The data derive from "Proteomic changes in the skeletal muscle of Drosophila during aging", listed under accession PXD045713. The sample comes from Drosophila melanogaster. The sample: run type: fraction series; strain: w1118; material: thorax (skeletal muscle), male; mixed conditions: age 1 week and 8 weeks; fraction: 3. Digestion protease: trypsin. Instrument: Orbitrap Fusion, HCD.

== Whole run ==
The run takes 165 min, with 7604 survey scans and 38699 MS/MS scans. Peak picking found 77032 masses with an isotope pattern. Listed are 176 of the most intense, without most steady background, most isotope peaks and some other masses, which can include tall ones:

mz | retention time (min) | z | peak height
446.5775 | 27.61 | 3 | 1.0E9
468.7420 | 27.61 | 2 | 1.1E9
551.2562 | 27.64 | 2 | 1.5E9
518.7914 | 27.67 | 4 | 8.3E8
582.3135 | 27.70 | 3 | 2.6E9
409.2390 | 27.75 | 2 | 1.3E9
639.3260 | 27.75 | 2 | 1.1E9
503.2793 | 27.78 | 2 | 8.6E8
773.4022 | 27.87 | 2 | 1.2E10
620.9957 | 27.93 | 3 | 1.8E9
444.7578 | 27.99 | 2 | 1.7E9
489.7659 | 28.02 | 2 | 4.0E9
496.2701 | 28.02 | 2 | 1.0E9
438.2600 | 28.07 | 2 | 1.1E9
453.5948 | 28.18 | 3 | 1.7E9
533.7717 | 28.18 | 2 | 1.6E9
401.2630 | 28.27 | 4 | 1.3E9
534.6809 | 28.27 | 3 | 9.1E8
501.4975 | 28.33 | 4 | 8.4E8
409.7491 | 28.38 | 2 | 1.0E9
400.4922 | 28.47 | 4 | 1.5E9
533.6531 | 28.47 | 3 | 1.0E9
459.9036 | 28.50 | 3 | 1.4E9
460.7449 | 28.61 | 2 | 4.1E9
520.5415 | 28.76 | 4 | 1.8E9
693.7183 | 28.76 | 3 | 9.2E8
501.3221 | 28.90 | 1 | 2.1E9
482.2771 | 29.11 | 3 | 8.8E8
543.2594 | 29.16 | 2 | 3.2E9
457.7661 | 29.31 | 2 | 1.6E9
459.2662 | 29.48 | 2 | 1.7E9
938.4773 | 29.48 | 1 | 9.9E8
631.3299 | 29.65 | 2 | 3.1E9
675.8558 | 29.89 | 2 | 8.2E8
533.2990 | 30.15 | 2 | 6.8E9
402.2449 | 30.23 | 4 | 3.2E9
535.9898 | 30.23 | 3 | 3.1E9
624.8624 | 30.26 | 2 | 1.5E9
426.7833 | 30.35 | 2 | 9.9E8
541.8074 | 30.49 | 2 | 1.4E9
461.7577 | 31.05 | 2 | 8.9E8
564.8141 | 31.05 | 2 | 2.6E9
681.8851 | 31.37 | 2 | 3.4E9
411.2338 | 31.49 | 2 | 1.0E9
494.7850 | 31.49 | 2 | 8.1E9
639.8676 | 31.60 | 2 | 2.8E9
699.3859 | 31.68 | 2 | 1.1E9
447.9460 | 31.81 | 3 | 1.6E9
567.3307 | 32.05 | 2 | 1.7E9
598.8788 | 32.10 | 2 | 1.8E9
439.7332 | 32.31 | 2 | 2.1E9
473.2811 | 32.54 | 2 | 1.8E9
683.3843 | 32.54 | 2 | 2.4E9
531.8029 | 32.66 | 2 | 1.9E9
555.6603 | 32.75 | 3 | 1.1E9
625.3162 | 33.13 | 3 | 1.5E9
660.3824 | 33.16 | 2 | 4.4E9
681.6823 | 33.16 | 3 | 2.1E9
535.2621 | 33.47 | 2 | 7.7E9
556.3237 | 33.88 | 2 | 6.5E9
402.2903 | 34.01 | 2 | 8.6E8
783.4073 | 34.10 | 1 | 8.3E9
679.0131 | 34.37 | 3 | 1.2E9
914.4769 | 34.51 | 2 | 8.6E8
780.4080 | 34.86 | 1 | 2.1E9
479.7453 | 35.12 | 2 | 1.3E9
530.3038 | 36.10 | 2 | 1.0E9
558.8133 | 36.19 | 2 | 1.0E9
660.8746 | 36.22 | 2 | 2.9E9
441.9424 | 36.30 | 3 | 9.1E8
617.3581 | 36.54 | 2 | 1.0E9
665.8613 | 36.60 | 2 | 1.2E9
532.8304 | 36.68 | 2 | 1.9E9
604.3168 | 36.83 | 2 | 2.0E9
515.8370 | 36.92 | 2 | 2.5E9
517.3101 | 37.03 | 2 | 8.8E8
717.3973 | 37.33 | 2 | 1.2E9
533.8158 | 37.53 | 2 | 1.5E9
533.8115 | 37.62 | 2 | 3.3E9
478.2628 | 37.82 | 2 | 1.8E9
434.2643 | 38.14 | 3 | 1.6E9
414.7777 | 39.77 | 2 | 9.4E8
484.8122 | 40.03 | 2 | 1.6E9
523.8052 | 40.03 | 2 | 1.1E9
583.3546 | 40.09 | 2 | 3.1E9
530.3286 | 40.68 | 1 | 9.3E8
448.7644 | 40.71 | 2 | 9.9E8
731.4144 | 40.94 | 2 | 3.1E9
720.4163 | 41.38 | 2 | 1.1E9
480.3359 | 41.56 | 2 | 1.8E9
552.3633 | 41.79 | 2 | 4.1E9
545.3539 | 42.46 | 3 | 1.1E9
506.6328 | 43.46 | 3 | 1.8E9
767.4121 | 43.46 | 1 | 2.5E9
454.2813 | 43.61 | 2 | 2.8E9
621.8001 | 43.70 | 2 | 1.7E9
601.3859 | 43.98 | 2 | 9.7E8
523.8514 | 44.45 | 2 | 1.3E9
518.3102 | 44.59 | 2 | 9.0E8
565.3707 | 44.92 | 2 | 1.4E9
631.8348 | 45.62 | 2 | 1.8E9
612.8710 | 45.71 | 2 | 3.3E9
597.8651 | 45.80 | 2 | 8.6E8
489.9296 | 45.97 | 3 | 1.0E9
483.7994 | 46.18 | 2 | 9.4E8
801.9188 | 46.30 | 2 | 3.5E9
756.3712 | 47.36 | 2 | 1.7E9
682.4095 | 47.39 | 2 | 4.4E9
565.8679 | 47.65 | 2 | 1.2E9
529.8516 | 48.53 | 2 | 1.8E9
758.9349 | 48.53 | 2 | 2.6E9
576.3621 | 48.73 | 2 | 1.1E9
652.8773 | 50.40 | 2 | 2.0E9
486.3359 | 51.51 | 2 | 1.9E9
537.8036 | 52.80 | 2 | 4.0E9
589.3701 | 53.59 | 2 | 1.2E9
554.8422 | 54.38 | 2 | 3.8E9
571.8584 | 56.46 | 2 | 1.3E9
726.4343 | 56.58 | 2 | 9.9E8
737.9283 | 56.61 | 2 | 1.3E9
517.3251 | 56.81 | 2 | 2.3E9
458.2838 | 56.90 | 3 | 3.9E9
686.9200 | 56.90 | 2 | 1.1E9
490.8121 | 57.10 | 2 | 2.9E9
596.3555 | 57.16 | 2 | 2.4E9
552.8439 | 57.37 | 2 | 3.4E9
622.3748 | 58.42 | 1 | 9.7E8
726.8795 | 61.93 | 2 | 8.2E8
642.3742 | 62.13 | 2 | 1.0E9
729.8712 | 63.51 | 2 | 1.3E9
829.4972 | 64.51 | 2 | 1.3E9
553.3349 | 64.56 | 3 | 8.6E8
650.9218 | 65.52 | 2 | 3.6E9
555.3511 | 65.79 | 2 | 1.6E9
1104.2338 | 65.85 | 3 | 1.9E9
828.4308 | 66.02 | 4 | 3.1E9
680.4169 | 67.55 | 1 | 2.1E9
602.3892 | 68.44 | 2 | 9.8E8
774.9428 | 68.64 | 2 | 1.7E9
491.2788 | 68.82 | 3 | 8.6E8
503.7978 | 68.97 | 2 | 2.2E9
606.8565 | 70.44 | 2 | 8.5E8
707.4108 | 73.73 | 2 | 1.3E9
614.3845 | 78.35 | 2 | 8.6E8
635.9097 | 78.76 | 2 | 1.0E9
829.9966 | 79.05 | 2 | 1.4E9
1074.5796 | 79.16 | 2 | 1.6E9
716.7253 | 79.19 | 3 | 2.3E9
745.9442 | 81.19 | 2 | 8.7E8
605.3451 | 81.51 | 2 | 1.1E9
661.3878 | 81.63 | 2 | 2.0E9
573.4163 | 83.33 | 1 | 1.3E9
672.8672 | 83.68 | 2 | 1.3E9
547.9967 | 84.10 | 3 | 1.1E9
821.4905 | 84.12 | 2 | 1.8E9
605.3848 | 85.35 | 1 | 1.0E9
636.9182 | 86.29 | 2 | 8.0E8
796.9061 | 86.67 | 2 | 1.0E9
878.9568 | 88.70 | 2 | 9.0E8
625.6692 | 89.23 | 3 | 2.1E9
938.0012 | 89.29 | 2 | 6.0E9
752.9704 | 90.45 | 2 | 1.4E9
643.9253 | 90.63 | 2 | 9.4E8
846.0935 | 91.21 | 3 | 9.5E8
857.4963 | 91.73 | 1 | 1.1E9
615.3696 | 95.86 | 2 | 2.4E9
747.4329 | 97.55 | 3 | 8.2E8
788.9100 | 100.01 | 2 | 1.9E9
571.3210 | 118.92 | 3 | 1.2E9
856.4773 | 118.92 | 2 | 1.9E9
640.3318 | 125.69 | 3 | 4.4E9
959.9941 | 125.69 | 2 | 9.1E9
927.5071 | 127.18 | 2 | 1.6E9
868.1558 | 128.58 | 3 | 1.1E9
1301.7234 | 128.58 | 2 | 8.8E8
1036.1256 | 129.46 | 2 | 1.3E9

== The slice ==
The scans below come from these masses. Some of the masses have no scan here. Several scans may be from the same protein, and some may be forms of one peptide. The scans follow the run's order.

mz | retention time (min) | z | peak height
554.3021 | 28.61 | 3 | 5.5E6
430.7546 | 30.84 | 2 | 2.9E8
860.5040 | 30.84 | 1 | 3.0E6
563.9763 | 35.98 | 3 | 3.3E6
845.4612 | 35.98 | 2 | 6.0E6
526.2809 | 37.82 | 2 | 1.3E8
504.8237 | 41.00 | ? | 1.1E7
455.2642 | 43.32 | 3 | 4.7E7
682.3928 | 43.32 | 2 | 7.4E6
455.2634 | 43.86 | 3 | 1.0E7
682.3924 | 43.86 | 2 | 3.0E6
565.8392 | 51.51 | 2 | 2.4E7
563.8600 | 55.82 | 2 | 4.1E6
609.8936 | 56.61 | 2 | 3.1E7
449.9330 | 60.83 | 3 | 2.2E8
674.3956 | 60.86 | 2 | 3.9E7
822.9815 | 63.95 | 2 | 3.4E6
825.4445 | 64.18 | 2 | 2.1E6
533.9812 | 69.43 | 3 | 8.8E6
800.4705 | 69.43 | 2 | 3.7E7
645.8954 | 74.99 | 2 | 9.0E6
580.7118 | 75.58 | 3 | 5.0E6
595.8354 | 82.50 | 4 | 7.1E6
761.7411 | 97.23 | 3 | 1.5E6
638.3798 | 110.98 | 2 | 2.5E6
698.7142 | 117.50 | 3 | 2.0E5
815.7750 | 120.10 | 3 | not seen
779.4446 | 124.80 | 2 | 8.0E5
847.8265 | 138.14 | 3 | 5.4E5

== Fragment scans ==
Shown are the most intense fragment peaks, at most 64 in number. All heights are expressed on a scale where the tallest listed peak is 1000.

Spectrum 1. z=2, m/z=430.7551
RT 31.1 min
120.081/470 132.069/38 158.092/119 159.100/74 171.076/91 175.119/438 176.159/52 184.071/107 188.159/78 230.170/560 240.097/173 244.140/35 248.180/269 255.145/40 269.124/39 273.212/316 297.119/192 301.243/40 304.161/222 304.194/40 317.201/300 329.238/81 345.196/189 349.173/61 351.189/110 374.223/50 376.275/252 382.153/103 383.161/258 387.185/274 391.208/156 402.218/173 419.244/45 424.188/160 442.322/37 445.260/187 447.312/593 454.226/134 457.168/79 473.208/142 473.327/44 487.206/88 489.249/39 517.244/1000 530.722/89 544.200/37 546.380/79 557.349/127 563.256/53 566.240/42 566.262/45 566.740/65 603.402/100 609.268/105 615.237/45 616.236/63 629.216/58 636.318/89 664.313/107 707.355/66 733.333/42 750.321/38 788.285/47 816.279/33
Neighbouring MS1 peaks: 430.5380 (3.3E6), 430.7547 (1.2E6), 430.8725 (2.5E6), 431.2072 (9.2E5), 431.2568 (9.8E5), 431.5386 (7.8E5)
Putative IDs:
1) (+42.01)-AGSGVAK(+229.16) [strong]
From: Acylphosphatase-2 (Acyp2, Q9VF36)
Annotation:
447.312: y(2)
230.170: tag ion
376.275: y(1)
297.119: b(4)-H2O
240.097: b(3)-H2O
603.402: y(4)
171.076: b(2)
546.380: y(3)

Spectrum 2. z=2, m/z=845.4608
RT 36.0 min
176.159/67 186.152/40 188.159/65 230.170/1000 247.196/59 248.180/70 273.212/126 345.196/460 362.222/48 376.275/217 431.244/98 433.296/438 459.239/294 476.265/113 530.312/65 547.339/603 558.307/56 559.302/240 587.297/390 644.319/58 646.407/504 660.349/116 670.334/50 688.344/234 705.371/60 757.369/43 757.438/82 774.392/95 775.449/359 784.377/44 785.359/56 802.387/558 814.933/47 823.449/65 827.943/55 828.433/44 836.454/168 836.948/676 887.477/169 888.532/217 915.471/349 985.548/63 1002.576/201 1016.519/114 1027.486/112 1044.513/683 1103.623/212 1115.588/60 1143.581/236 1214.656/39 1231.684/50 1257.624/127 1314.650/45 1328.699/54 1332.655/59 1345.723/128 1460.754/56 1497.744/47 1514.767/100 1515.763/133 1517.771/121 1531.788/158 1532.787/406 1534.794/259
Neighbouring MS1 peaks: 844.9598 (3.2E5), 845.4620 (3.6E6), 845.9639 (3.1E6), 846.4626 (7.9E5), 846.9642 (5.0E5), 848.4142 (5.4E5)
Putative IDs:
1) (+229.16)-DNQTNLEVNGK(+229.16) [very strong]
From: Huntingtin interacting protein 1 (Hip1, Q8MQJ8)
Annotation:
230.170: tag ion
1044.513: b(7)
836.948: precursor-NH3²⁺
547.339: y(3)
802.387: b(5)
646.407: y(4)
345.196: b(1)
433.296: y(2)
587.297: b(3)
775.449: y(5)
915.471: b(6)
459.239: b(2)
559.302: a(3)
1143.581: b(8)
688.344: b(4)
376.275: y(1)
888.532: y(6)
1103.623: y(8)
1002.576: y(7)
887.477: a(6)
836.454: precursor-H2O²⁺
1345.723: y(10)
1257.624: b(9)
660.349: a(4)
1016.519: a(7)
1027.486: b(7)-NH3
431.244: a(2)
774.392: a(5)
757.438: y(5)-H2O
530.312: y(3)-NH3
985.548: y(7)-NH3
1115.588: a(8)
785.359: b(5)-NH3
1328.699: y(10)-NH3
670.334: b(4)-H2O
1231.684: y(9)
1314.650: b(10)
784.377: b(5)-H2O
1214.656: y(9)-NH3

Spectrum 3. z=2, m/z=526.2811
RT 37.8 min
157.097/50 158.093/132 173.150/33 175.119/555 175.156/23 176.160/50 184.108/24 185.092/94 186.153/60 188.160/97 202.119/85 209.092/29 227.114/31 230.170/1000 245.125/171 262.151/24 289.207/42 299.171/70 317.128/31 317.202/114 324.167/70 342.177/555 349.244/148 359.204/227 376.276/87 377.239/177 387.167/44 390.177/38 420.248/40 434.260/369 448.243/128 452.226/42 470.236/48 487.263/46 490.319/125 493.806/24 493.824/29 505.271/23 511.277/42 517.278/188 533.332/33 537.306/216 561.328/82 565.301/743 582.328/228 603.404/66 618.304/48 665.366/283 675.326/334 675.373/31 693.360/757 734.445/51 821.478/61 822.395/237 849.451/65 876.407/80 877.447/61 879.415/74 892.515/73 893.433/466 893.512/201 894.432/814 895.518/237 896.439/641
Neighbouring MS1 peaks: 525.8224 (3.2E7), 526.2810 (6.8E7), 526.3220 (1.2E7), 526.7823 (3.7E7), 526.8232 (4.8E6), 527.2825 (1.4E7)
Putative IDs:
1) (+229.16)-FGMQPSR [very strong]
From: Transitional endoplasmic reticulum ATPase TER94 (TER94, Q7KN62)
Annotation:
230.170: tag ion
693.360: b(4)
565.301: b(3)
175.119: y(1)
342.177: y(3)-NH3
434.260: b(2)
675.326: y(6)
665.366: a(4)
359.204: y(3)
537.306: a(3)
517.278: precursor-H2O²⁺
377.239: b(1)
245.125: y(2)-NH3
349.244: a(1)
158.093: y(1)-NH3
185.092: internal-PS
849.451: a(6)
877.447: b(6)
157.097: internal-PS-CO
470.236: y(4)-NH3
618.304: y(5)
487.263: y(4)
317.128: internal-GMQ
262.151: y(2)

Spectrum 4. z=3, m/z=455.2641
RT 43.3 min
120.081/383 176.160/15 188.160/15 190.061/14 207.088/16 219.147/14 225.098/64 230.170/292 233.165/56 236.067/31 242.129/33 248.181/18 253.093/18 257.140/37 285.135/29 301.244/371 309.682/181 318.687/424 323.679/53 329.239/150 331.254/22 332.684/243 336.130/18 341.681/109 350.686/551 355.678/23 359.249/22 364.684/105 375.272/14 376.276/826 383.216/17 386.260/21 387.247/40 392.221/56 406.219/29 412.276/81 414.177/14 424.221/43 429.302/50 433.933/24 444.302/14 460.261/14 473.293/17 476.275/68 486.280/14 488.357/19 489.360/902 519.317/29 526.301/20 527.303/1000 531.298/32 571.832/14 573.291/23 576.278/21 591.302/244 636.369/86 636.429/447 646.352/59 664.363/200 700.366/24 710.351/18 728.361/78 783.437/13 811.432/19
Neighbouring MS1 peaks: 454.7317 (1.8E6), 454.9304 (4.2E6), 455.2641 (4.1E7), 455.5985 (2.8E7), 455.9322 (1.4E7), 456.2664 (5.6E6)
Putative IDs:
1) (+229.16)-VM(+15.99)DHFIK(+229.16) [very strong]
From: Endoplasmic reticulum chaperone BiP (Hsc70-3, P29844)
Annotation:
527.303: b(3)-CH4SO
489.360: y(2)
376.276: y(1)
636.429: y(3)
120.081: imm(F)
301.244: a(1)
230.170: tag ion
591.302: b(3)
664.363: b(4)-CH4SO
329.239: b(1)
364.684: b(4)²⁺
412.276: b(2)-CH4SO
728.361: b(4)
476.275: b(2)
225.098: internal-DH-CO
387.247: y(4)²⁺
257.140: internal-HF-CO
285.135: internal-HF
433.933: precursor-CH4SO³⁺
700.366: a(4)
355.678: b(4)-H2O²⁺
573.291: b(3)-H2O
359.249: y(1)-NH3
811.432: b(5)-CH4SO
710.351: b(4)-H2O
253.093: internal-DH

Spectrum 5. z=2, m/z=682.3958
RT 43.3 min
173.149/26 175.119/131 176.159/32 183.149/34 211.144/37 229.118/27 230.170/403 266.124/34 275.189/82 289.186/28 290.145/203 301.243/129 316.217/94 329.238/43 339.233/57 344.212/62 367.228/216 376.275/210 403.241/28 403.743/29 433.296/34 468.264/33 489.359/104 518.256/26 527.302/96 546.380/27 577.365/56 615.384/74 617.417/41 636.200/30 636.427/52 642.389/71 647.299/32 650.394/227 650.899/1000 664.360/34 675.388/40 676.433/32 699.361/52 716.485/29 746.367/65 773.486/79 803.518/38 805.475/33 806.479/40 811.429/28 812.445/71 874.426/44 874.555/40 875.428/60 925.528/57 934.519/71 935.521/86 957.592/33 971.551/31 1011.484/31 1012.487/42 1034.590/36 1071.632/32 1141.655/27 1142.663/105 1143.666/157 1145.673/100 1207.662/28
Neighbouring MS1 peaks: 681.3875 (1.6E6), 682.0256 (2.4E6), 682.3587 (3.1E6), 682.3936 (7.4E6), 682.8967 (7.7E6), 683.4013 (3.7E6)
Same neutral mass as scan 4, at another charge and at about the same time. Shared peaks include that scan's b(1), y(1), y(2) and y(3).
Putative IDs:
1) (+229.16)-VM(+15.99)DHFIK(+229.16) [strong]
From: Endoplasmic reticulum chaperone BiP (Hsc70-3, P29844)
Annotation:
230.170: tag ion
650.394: precursor-CH4SO²⁺
376.275: y(1)
301.243: a(1)
489.359: y(2)
527.302: b(3)-CH4SO
773.486: y(4)
875.428: b(5)
636.427: y(3)
329.238: b(1)
664.360: b(4)-CH4SO
971.551: y(6)-CH4SO
811.429: b(5)-CH4SO
Likely interfering peptide: (+229.16)-HPLVEEVHQVEIDDR, charge 3, m/z 682.02; its peaks: y(1) 175.119, y(2) 290.145, y(4) 518.256, b(3) 577.365, y(5) 647.299, b(4) 676.433, y(6) 746.367, b(5) 805.475, y(7) 874.426, b(6) 934.519, y(8) 1011.484

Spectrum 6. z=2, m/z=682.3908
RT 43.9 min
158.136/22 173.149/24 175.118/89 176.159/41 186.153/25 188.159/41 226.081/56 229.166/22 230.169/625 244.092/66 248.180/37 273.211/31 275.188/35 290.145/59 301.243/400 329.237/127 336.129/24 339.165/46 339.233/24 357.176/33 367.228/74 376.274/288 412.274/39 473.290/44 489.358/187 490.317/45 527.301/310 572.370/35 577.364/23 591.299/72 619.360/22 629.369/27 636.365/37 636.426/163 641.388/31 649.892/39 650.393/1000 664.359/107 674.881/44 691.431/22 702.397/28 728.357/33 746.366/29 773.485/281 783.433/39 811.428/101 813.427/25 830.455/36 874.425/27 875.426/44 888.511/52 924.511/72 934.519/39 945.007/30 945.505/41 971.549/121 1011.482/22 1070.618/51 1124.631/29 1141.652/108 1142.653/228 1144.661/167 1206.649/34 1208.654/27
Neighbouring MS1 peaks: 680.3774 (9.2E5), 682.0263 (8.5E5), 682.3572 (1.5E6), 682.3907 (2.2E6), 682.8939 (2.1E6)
Same neutral mass as scan 4, at another charge. Recurring here: scan 4's b(1), b(3), b(4), y(1), y(2) and y(3).
Putative IDs:
1) (+229.16)-VM(+15.99)DHFIK(+229.16) [very strong]
From: Endoplasmic reticulum chaperone BiP (Hsc70-3, P29844)
Annotation:
650.393: precursor-CH4SO²⁺
230.169: tag ion
301.243: a(1)
527.301: b(3)-CH4SO
376.274: y(1)
773.485: y(4)
489.358: y(2)
636.426: y(3)
329.237: b(1)
971.549: y(6)-CH4SO
664.359: b(4)-CH4SO
811.428: b(5)-CH4SO
591.299: b(3)
924.511: b(6)-CH4SO
888.511: y(5)
875.426: b(5)
412.274: b(2)-CH4SO
728.357: b(4)
Likely interfering peptide: (+229.16)-HPLVEEVHQVEIDDR, charge 3, m/z 682.02; its peaks: y(1) 175.118, y(2) 290.145, b(3) 577.364, y(6) 746.366, y(7) 874.425, b(6) 934.519, y(8) 1011.482

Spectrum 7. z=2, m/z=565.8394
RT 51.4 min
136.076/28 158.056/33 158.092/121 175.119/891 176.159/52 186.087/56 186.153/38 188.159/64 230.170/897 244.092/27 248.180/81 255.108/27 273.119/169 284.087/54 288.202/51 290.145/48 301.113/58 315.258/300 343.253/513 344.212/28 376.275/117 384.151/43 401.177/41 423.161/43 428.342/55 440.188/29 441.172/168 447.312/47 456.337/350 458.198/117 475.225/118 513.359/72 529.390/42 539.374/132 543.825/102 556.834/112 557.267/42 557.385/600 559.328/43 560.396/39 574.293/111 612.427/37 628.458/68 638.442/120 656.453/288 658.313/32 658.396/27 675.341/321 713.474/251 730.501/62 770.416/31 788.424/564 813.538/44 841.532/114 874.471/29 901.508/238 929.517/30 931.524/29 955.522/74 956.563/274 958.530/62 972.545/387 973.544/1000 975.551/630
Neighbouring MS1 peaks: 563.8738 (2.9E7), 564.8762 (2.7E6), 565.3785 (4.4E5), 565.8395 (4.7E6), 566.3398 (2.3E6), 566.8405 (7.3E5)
Putative IDs:
1) (+229.16)-LLTVGQDR [very strong]
From: LD41958p (Wdfy2, Q9VKW1)
Annotation:
230.170: tag ion
175.119: y(1)
557.385: b(3)
788.424: y(7)
343.253: b(1)
456.337: b(2)
675.341: y(6)
315.258: a(1)
656.453: b(4)
956.563: b(7)
713.474: b(5)
273.119: y(2)-NH3
539.374: b(3)-H2O
158.092: y(1)-NH3
638.442: b(4)-H2O
475.225: y(4)
458.198: y(4)-NH3
841.532: b(6)
556.834: precursor-H2O²⁺
574.293: y(5)
628.458: a(4)
301.113: internal-GQD
186.087: internal-GQ
428.342: a(2)
290.145: y(2)
813.538: a(6)
529.390: a(3)
557.267: y(5)-NH3
401.177: y(3)-NH3
658.313: y(6)-NH3
770.416: y(7)-H2O
244.092: internal-QD

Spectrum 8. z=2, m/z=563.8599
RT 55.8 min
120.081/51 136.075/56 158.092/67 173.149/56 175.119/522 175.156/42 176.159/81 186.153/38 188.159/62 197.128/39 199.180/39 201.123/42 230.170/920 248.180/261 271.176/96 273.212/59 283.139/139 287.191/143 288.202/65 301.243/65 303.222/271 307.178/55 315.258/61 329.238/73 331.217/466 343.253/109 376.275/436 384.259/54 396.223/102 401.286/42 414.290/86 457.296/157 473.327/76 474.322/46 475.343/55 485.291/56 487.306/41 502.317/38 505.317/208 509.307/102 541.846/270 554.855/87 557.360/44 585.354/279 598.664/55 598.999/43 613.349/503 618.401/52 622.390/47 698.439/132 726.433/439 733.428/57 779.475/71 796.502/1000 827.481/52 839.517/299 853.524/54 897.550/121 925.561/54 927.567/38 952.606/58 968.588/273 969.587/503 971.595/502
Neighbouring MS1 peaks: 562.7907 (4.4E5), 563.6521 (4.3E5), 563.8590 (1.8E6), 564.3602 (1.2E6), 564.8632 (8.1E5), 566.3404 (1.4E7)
Putative IDs:
1) (+229.16)-TPGQILIR [strong]
From: Aldo-keto reductase 1B (Ar1, M9PF61)
Annotation:
796.502: y(7)
230.170: tag ion
175.119: y(1)
613.349: b(4)
331.217: b(1)
726.433: b(5)
839.517: b(6)
585.354: a(4)
303.222: a(1)
457.296: a(3)
283.139: internal-PGQ
698.439: a(5)
396.223: internal-PGQI
509.307: internal-PGQIL
271.176: y(2)-NH3
554.855: precursor-H2O²⁺
779.475: y(7)-NH3
158.092: y(1)-NH3
288.202: y(2)
952.606: b(7)
485.291: b(3)
384.259: y(3)-NH3
622.390: internal-PGQILI
401.286: y(3)

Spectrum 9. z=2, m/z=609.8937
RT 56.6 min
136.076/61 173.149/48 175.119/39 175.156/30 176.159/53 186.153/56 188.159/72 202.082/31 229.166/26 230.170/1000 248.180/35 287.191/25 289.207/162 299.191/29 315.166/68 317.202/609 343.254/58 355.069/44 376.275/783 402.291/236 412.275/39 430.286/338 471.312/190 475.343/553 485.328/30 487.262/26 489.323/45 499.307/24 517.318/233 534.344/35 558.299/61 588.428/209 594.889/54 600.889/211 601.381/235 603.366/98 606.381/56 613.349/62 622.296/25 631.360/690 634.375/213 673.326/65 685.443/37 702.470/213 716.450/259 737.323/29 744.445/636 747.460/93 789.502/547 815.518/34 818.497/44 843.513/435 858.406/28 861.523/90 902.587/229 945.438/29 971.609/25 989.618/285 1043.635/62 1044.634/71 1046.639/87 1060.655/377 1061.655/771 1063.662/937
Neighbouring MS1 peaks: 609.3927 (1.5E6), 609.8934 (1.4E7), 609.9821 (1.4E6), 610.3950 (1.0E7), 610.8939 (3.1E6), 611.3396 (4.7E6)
Putative IDs:
1) (+229.16)-SISNIVK(+229.16) [strong]
2) (+229.16)-SLSNLVK(+229.16) [very weak]
Mass alone cannot separate the I and L versions.
From: T-complex protein 1 subunit alpha (CCT1, P12613)
Annotation (first sequence):
230.170: tag ion
376.275: y(1)
631.360: b(4)
744.445: b(5)
317.202: b(1)
475.343: y(2)
789.502: y(5)
843.513: b(6)
430.286: b(2)
716.450: a(5)
402.291: a(2)
601.381: precursor-NH3²⁺
517.318: b(3)
902.587: y(6)
702.470: y(4)
600.889: precursor-H2O²⁺
588.428: y(3)
289.207: a(1)
603.366: a(4)
315.166: internal-ISN
613.349: b(4)-H2O
489.323: a(3)
412.275: b(2)-H2O
685.443: y(4)-NH3
815.518: a(6)
202.082: internal-SN
499.307: b(3)-H2O

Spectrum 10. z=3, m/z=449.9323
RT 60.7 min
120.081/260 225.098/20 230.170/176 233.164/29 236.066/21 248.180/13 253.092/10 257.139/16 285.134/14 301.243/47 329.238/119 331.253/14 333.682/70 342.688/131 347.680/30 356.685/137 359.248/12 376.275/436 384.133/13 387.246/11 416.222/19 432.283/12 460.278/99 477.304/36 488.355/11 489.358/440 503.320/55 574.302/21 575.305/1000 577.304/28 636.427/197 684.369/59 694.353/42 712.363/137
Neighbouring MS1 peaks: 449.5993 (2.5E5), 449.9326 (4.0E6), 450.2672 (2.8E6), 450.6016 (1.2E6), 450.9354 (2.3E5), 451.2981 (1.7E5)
Relative to scan 6, the neutral mass is about 15.99 Da lighter. Shared peaks include scan 6's b(1), y(1), y(2) and y(3). Shifted by that mass: that scan's b(3) to 575.305, b(4) to 712.363.
Putative IDs:
1) (+229.16)-VMDHFIK(+229.16) [very strong]
From: Endoplasmic reticulum chaperone BiP (Hsc70-3, P29844)
Annotation:
575.305: b(3)
489.358: y(2)
376.275: y(1)
120.081: imm(F)
636.427: y(3)
230.170: tag ion
356.685: b(4)²⁺
712.363: b(4)
329.238: b(1)
460.278: b(2)
684.369: a(4)
301.243: a(1)
694.353: b(4)-H2O
347.680: b(4)-H2O²⁺
225.098: internal-DH-CO
257.139: internal-HF-CO
285.134: internal-HF
384.133: internal-MDH
359.248: y(1)-NH3
432.283: a(2)
387.246: y(4)²⁺
253.092: internal-DH

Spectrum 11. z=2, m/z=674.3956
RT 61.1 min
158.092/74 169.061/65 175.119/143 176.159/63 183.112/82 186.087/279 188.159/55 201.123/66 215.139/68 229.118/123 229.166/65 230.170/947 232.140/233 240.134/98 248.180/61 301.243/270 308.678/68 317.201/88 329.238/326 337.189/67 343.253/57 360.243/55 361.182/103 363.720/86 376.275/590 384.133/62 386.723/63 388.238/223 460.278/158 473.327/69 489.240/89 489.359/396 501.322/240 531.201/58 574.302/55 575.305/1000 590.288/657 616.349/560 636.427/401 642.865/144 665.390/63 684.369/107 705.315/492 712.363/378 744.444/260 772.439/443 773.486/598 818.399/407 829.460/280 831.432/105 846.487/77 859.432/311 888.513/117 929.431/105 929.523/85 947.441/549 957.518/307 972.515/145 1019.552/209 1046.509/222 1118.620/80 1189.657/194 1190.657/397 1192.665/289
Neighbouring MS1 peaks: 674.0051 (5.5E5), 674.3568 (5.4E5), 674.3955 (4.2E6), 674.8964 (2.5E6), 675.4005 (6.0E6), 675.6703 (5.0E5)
Same neutral mass as scan 10, at another charge and at about the same time. The peaks in common include that scan's b(1), b(2), b(3), b(4), y(1), y(2) and y(3).
Putative IDs:
1) (+229.16)-VMDHFIK(+229.16) [very strong]
From: Endoplasmic reticulum chaperone BiP (Hsc70-3, P29844)
Annotation:
575.305: b(3)
230.170: tag ion
773.486: y(4)
376.275: y(1)
636.427: y(3)
489.359: y(2)
712.363: b(4)
329.238: b(1)
859.432: b(5)
301.243: a(1)
1019.552: y(6)
460.278: b(2)
972.515: b(6)
888.513: y(5)
684.369: a(4)
831.432: a(5)
665.390: precursor-H2O²⁺
384.133: internal-MDH
531.201: internal-MDHF

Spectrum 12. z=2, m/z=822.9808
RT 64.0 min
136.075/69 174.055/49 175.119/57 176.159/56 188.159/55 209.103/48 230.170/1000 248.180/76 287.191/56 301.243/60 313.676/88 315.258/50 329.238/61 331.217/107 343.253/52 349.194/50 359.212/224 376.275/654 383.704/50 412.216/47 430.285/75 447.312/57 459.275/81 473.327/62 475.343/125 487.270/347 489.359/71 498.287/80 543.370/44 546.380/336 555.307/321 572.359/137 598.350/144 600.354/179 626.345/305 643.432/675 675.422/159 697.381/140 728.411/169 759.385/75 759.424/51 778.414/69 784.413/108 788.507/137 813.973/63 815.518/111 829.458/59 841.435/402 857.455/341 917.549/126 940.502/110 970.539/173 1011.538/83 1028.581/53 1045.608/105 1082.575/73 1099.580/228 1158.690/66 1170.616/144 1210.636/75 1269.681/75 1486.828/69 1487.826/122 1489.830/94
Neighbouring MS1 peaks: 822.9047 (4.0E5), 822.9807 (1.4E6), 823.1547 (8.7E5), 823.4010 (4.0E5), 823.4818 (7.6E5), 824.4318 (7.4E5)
Putative IDs:
1) (+229.16)-EQIQEIEAVK(+229.16) [very strong]
From: Big bang, isoform C (bbg, Q9VUE8)
Annotation:
230.170: tag ion
376.275: y(1)
487.270: b(2)
857.455: b(5)
546.380: y(3)
1099.580: b(7)
359.212: b(1)
600.354: b(3)
970.539: b(6)
728.411: b(4)
675.422: y(4)
1170.616: b(8)
572.359: a(3)
788.507: y(5)
917.549: y(6)
475.343: y(2)
331.217: a(1)
1045.608: y(7)
459.275: y(6)²⁺
1269.681: b(9)
1158.690: y(8)
813.973: precursor-H2O²⁺
829.458: a(5)
1028.581: y(7)-NH3

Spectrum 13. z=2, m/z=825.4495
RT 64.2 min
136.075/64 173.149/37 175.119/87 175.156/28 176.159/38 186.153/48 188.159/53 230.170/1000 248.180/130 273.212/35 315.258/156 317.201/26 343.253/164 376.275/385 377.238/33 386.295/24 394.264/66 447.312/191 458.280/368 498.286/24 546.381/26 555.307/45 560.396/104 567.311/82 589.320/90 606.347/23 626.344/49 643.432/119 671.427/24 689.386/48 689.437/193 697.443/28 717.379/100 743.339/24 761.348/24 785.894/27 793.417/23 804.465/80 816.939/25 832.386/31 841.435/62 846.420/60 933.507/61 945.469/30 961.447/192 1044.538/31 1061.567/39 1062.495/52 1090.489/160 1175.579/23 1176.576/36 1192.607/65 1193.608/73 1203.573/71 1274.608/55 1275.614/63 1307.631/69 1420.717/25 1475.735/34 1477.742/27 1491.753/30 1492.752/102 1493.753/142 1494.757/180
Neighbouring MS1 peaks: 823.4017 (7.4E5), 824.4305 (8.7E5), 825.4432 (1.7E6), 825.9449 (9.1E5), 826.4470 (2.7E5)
Putative IDs:
1) (+229.16)-IDMQEDELAK(+229.16) [strong]
From: PAN2-PAN3 deadenylation complex subunit PAN3 (PAN3, Q95RR8)
Annotation:
230.170: tag ion
376.275: y(1)
458.280: b(2)
689.437: y(4)
961.447: b(6)
447.312: y(2)
343.253: b(1)
1090.489: b(7)
315.258: a(1)
560.396: y(3)
717.379: b(4)
589.320: b(3)
804.465: y(5)
1193.608: y(8) M+1
1203.573: b(8)
1307.631: y(9)
1192.607: y(8)
1275.614: b(9) M+1
933.507: y(6)
846.420: b(5)
1274.608: b(9)
1062.495: a(7)
689.386: a(4)
1061.567: y(7)
1044.538: y(7)-NH3
671.427: y(4)-H2O
1175.579: y(8)-NH3

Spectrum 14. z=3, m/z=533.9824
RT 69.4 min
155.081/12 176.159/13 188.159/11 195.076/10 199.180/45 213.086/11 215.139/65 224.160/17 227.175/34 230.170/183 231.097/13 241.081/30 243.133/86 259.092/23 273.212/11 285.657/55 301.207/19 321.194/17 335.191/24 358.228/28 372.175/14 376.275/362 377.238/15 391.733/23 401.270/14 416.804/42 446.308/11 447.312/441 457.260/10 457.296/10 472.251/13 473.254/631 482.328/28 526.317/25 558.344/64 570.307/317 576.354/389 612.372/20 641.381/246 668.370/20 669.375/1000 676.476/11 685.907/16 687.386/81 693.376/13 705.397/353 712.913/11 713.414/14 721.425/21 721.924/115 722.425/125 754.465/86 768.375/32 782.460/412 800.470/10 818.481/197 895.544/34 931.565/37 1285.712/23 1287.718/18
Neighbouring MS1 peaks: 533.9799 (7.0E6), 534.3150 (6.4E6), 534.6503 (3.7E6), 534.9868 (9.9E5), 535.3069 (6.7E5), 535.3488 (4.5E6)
Putative IDs:
1) (+229.16)-AGDPVILEEAK(+229.16) [very strong]
From: Aldo-keto reductase 1B (Ar1, M9PF61)
Annotation:
669.375: b(5)
473.254: b(3)
447.312: y(2)
782.460: b(6)
576.354: y(3)
376.275: y(1)
705.397: y(4)
570.307: b(4)
641.381: a(5)
818.481: y(5)
230.170: tag ion
754.465: a(6)
243.133: internal-LE
687.386: y(4)-H2O
215.139: internal-LE-CO
558.344: y(3)-H2O
199.180: internal-IL-CO
931.565: y(6)
227.175: internal-IL
895.544: b(7)
241.081: internal-EE-H2O
358.228: b(2)
259.092: internal-EE
301.207: b(1)
224.160: y(2)²⁺
372.175: internal-LEE
231.097: internal-EE-CO
213.086: internal-DP
273.212: a(1)
800.470: y(5)-H2O

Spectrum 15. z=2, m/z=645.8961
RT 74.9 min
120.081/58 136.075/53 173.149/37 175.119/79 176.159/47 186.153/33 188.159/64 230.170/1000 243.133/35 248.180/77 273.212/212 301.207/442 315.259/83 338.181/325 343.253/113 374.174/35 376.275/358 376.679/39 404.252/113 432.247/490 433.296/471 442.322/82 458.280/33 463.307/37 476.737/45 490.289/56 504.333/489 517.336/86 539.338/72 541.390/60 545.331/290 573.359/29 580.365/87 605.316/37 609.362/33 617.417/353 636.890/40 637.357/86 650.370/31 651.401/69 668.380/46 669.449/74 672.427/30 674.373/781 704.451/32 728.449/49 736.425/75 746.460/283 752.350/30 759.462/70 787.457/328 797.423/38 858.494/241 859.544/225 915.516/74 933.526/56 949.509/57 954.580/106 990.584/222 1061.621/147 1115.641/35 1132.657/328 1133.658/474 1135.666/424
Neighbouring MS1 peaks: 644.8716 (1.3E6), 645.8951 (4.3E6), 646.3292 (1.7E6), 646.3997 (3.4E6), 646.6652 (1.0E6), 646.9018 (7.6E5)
Putative IDs:
1) (+229.16)-AMLEIAGK(+229.16) [very strong]
From: MTOR-associated protein MEAK7 (Dmel\CG5149, Q9VM22)
Annotation:
230.170: tag ion
674.373: b(4)
432.247: b(2)
504.333: y(3)
433.296: y(2)
301.207: b(1)
376.275: y(1)
617.417: y(4)
787.457: b(5)
545.331: b(3)
746.460: y(5)
858.494: b(6)
859.544: y(6)
990.584: y(7)
273.212: a(1)
404.252: a(2)
517.336: a(3)
915.516: b(7)
759.462: a(5)
728.449: y(5)-H2O
636.890: precursor-H2O²⁺
243.133: internal-LE
374.174: internal-MLE
Likely interfering peptide: (+229.16)-IVVQIGDYR, charge 2, m/z 646.38; its peaks: y(1) 175.119, y(2) 338.181, b(2) 442.322, b(3) 541.390, b(4) 669.449, y(8) 949.509, b(7) 954.580

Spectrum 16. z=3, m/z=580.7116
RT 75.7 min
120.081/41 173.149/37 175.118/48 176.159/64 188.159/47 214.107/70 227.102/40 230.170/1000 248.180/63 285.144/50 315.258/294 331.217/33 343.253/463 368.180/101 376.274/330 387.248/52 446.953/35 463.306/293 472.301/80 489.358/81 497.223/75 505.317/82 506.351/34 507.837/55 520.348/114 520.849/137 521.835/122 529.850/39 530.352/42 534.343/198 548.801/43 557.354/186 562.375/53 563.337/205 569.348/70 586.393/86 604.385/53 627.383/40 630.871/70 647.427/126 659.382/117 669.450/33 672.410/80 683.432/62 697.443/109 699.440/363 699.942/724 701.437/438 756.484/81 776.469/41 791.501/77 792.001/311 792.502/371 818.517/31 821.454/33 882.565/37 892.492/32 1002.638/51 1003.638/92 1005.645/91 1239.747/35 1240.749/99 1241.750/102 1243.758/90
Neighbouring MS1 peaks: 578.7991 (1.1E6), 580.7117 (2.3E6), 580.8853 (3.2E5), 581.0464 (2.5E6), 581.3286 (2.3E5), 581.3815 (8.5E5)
Putative IDs:
1) (+229.16)-LPELK(+229.16)PVEK(+229.16) [very strong]
From: ATP-binding cassette sub-family F member 3 (Dmel\CG9330, Q9VW13)
Annotation:
230.170: tag ion
343.253: b(1)
701.437: y(4)
699.440: y(8)²⁺
376.274: y(1)
315.258: a(1)
520.849: y(5)-H2O²⁺
520.348: b(5)²⁺
697.443: internal-PELK(+229.16)
586.393: y(6)²⁺
505.317: y(2)
569.348: b(3)
683.432: y(4)-H2O
604.385: y(3)
530.352: y(5)²⁺ M+1
529.850: y(5)²⁺

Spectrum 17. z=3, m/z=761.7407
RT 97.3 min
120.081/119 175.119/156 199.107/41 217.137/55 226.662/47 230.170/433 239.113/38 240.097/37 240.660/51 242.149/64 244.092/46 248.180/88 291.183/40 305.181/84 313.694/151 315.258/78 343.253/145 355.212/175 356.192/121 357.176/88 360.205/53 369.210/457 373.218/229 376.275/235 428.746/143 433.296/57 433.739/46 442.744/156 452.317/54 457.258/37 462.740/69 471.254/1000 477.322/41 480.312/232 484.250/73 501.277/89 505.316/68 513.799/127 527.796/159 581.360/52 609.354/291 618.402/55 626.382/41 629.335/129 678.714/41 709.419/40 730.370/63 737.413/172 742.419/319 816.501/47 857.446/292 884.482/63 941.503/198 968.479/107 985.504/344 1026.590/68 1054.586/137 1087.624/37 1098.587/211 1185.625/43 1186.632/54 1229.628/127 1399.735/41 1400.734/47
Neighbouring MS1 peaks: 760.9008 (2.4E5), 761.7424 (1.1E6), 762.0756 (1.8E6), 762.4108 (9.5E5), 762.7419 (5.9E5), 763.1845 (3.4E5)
Putative IDs:
1) (+229.16)-LHEQFGLMLQDLQQPTR [very strong]
From: Serine protease inhibitor 28Dc (Spn28Dc, Q9VLU4)
Annotation:
471.254: b(6)²⁺
369.210: b(4)²⁺
230.170: tag ion
985.504: y(8)
742.419: y(6)
857.446: y(7)
609.354: b(3)
480.312: b(2)
373.218: y(3)
1098.587: y(9)
941.503: b(6)
737.413: b(4)
527.796: b(7)²⁺
175.119: y(1)
442.744: b(5)²⁺
343.253: b(1)
1054.586: b(7)
629.335: y(5)
1229.628: y(10)
356.192: y(3)-NH3
120.081: imm(F)
968.479: y(8)-NH3
501.277: y(4)
357.176: internal-LQD
305.181: b(3)²⁺
315.258: a(1)
484.250: y(4)-NH3
462.740: b(6)-NH3²⁺
1026.590: a(7)
242.149: internal-LQ
884.482: b(5)
452.317: a(2)
1186.632: b(8) M+1
360.205: b(4)-H2O²⁺
581.360: a(3)
240.660: b(2)²⁺
1400.734: y(12) M+1
244.092: internal-QD
433.739: b(5)-H2O²⁺
1185.625: b(8)
1399.735: y(12)
199.107: internal-PT
709.419: a(4)

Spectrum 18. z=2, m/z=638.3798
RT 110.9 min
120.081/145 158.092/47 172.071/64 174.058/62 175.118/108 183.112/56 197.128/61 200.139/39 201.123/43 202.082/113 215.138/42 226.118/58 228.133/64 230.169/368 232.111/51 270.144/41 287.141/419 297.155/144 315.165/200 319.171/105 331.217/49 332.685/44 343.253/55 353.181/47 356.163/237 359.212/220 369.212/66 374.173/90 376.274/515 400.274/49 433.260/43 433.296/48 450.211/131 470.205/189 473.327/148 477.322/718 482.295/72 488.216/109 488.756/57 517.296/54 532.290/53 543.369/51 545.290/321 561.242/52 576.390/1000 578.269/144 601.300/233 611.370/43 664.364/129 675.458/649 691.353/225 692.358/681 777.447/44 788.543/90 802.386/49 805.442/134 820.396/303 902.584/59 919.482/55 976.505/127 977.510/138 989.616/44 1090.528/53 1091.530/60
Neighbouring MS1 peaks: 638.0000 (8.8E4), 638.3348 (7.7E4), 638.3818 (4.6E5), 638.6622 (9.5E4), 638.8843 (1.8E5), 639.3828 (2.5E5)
Putative IDs:
1) (+42.01)-MLSNLVVTK(+229.16) [very strong]
From: Elongator complex protein 5 (Elp5, Q24050)
Annotation:
576.390: y(3)
477.322: y(2)
675.458: y(4)
376.274: y(1)
287.141: b(2)
230.169: tag ion
356.163: b(3)-H2O
601.300: b(5)
315.165: internal-LSN
470.205: b(4)-H2O
297.155: internal-LSN-H2O
202.082: internal-SN
488.216: b(4)
788.543: y(5)
374.173: b(3)
228.133: internal-NL
174.058: b(1)
902.584: y(6)
183.112: internal-LS-H2O
989.616: y(7)
201.123: internal-LS
200.139: internal-NL-CO

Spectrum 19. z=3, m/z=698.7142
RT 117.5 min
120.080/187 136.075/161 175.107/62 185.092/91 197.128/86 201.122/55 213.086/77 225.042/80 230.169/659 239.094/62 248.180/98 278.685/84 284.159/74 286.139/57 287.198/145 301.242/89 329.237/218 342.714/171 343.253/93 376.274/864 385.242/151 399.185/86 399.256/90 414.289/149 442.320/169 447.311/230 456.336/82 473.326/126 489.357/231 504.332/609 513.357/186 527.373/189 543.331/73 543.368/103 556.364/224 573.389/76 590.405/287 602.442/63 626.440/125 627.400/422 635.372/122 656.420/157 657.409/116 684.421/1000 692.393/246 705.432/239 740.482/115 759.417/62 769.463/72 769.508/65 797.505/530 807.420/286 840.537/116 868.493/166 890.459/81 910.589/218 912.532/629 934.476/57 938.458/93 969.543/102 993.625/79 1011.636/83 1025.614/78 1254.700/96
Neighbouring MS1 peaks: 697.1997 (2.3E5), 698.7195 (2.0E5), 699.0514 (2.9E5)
Putative IDs:
1) (+229.16)-VINQILTEM(+15.99)DGMGAK(+229.16) [very strong]
From: Transitional endoplasmic reticulum ATPase TER94 (TER94, Q7KN62)
Annotation:
684.421: b(4)
376.274: y(1)
230.169: tag ion
504.332: y(3)
797.505: b(5)
807.420: y(6)
692.393: y(5)
447.311: y(2)
556.364: b(3)
910.589: b(6)
329.237: b(1)
442.320: b(2)
635.372: y(4)
301.242: a(1)
1011.636: b(7)
890.459: y(7)-CH4SO
993.625: b(7)-H2O
769.508: a(5)

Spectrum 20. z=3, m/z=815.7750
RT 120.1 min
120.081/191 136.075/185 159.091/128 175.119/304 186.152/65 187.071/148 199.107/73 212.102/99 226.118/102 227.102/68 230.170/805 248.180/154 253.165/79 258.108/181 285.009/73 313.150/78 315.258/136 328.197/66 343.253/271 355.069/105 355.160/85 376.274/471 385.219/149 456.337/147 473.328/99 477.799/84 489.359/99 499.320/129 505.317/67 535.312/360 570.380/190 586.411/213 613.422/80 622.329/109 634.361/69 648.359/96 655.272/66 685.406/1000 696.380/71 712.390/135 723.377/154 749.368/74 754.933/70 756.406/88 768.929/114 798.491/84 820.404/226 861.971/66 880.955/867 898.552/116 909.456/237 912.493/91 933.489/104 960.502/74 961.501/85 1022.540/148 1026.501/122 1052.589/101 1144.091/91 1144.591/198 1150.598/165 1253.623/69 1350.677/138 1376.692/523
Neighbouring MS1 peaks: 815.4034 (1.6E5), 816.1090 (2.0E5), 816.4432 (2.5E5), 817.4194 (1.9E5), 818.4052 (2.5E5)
Putative IDs:
1) (+229.16)-LLNDLRDPEQLWTNYGLR [very strong]
From: Mannosyl-oligosaccharide glucosidase (CG1597, A9UNC0)
Annotation:
685.406: b(4)
880.955: y(14)²⁺
230.170: tag ion
1376.692: y(11)
535.312: b(7)²⁺
175.119: y(1)
343.253: b(1)
909.456: y(7)
570.380: b(3)
136.075: imm(Y)
258.108: internal-EQ
1150.598: y(9)
723.377: y(6)
385.219: internal-DLR
1022.540: y(8)
456.337: b(2)
315.258: a(1)
712.390: b(10)²⁺
159.091: imm(W)
768.929: b(11)²⁺
622.329: y(5)
1052.589: b(7)-NH3
648.359: b(9)²⁺
912.493: b(13)²⁺
355.160: internal-PEQ
477.799: b(6)²⁺
798.491: b(5)
960.502: b(14)-H2O²⁺
199.107: internal-PE-CO
227.102: internal-PE
328.197: y(3)-NH3
861.971: b(12)²⁺

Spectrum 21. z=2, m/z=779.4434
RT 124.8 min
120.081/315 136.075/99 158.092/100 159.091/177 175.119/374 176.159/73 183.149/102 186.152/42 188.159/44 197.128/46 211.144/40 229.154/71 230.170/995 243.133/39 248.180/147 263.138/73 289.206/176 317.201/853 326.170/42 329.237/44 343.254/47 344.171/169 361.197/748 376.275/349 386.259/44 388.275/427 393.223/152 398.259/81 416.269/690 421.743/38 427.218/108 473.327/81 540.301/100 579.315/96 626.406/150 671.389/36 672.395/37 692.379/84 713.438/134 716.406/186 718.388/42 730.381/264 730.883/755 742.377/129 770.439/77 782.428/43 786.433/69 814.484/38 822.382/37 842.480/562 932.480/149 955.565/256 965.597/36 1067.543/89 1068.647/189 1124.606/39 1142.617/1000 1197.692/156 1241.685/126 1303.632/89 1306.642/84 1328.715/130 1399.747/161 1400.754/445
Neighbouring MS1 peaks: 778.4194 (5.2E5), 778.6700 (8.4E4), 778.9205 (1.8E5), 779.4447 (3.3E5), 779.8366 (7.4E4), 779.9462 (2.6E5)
Putative IDs:
1) (+229.16)-SVPLSELLEWR [very strong]
From: Midasin (Dmel\CG13185, A8DYB0)
Annotation:
1142.617: y(9)
230.170: tag ion
317.201: b(1)
361.197: y(2)
416.269: b(2)
842.480: b(6)
388.275: a(2)
175.119: y(1)
955.565: b(7)
1068.647: b(8)
716.406: y(5)
159.091: imm(W)
289.206: a(1)
344.171: y(2)-NH3
1197.692: b(9)
626.406: b(4)
932.480: y(7)
713.438: b(5)
1241.685: y(10)
427.218: internal-PLSE
183.149: internal-PL-CO
540.301: internal-PLSEL
158.092: y(1)-NH3
398.259: b(2)-H2O
770.439: precursor-H2O²⁺
197.128: internal-VP
211.144: internal-PL
1124.606: y(9)-H2O
243.133: internal-EL
814.484: a(6)

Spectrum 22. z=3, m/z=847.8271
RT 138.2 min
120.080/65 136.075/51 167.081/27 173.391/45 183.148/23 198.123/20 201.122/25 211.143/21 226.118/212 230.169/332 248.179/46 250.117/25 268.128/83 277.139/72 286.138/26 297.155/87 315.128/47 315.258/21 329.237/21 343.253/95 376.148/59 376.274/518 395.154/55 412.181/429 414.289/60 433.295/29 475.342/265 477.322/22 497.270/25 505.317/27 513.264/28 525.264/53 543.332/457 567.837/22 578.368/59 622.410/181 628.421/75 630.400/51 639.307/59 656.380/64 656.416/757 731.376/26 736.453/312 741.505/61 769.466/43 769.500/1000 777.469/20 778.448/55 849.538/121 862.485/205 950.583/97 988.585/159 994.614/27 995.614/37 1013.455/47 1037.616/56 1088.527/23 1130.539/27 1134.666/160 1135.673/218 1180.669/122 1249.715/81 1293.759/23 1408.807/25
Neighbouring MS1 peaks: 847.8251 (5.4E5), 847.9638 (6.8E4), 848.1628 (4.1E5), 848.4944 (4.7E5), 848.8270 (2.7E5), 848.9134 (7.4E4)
Putative IDs:
1) (+229.16)-LAEIIPQADINPSTLNFVK(+229.16) [very strong]
From: Midasin (Dmel\CG13185, A8DYB0)
Annotation:
769.500: b(5)
656.416: b(4)
376.274: y(1)
543.332: b(3)
412.181: internal-PQAD
230.169: tag ion
736.453: y(4)
475.342: y(2)
1135.673: y(8) M+1
226.118: internal-PQ
622.410: y(3)
1134.666: y(8)
1180.669: b(9)
849.538: y(5)
950.583: y(6)
343.253: b(1)
297.155: internal-PQA
268.128: internal-PST-H2O
628.421: a(4)
120.080: imm(F)
741.505: a(5)
414.289: b(2)
639.307: internal-PQADIN
1037.616: y(7)
525.264: internal-PQADI
315.128: internal-QAD
513.264: internal-PSTLN
994.614: b(7)
286.138: internal-PST
1293.759: b(10)
183.148: internal-IP-CO
567.837: y(8)²⁺
315.258: a(1)
211.143: internal-IP
198.123: internal-PQ-CO

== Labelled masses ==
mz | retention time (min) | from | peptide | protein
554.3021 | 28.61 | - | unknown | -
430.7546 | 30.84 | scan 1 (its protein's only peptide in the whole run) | (+42.01)-AGSGVAK(+229.16) | Acyp2 (rests on one peptide)
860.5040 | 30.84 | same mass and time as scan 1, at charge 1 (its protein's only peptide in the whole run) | (+42.01)-AGSGVAK(+229.16) | Acyp2 (rests on one peptide)
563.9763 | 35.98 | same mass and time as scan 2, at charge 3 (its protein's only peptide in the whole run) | (+229.16)-DNQTNLEVNGK(+229.16) | Hip1 (rests on one peptide)
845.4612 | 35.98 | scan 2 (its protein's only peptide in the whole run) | (+229.16)-DNQTNLEVNGK(+229.16) | Hip1 (rests on one peptide)
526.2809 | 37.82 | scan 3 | (+229.16)-FGMQPSR | TER94
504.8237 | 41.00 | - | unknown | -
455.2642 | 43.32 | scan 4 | (+229.16)-VM(+15.99)DHFIK(+229.16) | Hsc70-3
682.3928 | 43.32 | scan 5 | (+229.16)-VM(+15.99)DHFIK(+229.16) | Hsc70-3
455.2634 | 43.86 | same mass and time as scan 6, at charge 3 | (+229.16)-VM(+15.99)DHFIK(+229.16) | Hsc70-3
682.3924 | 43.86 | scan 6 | (+229.16)-VM(+15.99)DHFIK(+229.16) | Hsc70-3
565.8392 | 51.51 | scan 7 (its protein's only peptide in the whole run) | (+229.16)-LLTVGQDR | Wdfy2 (rests on one peptide)
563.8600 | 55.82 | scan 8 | (+229.16)-TPGQILIR | Ar1
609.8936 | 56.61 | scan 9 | (+229.16)-SISNIVK(+229.16) | CCT1
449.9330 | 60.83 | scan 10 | (+229.16)-VMDHFIK(+229.16) | Hsc70-3
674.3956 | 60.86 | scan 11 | (+229.16)-VMDHFIK(+229.16) | Hsc70-3
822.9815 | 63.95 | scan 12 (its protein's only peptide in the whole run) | (+229.16)-EQIQEIEAVK(+229.16) | bbg (rests on one peptide)
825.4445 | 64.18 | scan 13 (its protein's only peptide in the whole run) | (+229.16)-IDMQEDELAK(+229.16) | PAN3 (rests on one peptide)
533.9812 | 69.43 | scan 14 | (+229.16)-AGDPVILEEAK(+229.16) | Ar1
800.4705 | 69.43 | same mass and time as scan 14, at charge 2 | (+229.16)-AGDPVILEEAK(+229.16) | Ar1
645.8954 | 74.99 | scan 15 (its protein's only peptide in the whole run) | (+229.16)-AMLEIAGK(+229.16) | MTOR-associated protein MEAK7 (Q9VM22) (rests on one peptide)
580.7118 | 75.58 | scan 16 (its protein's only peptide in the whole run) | (+229.16)-LPELK(+229.16)PVEK(+229.16) | ATP-binding cassette sub-family F member 3 (Q9VW13) (rests on one peptide)
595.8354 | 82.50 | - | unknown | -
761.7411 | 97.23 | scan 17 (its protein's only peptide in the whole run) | (+229.16)-LHEQFGLMLQDLQQPTR | Spn28Dc (rests on one peptide)
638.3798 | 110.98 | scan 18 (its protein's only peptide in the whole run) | (+42.01)-MLSNLVVTK(+229.16) | Elp5 (rests on one peptide)
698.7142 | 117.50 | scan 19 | (+229.16)-VINQILTEM(+15.99)DGMGAK(+229.16) | TER94
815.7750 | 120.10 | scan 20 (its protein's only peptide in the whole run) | (+229.16)-LLNDLRDPEQLWTNYGLR | Mannosyl-oligosaccharide glucosidase (A9UNC0) (rests on one peptide)
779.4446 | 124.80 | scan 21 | (+229.16)-SVPLSELLEWR | Midasin (A8DYB0)
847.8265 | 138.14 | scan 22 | (+229.16)-LAEIIPQADINPSTLNFVK(+229.16) | Midasin (A8DYB0)

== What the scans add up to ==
- Scans 3 and 19: 2 peptides of Transitional endoplasmic reticulum ATPase TER94 (TER94, Q7KN62). These scans cover residues 503-509 and 597-611 of its 801 residues.
- Scans 8 and 14: 2 peptides of Aldo-keto reductase 1B (Ar1, M9PF61). These scans cover residues 256-266 and 277-284 of its 350 residues.
- Scans 21 and 22: 2 peptides of Midasin (Dmel\CG13185, A8DYB0). These scans cover residues 3159-3169 and 4283-4301 of its 5526 residues.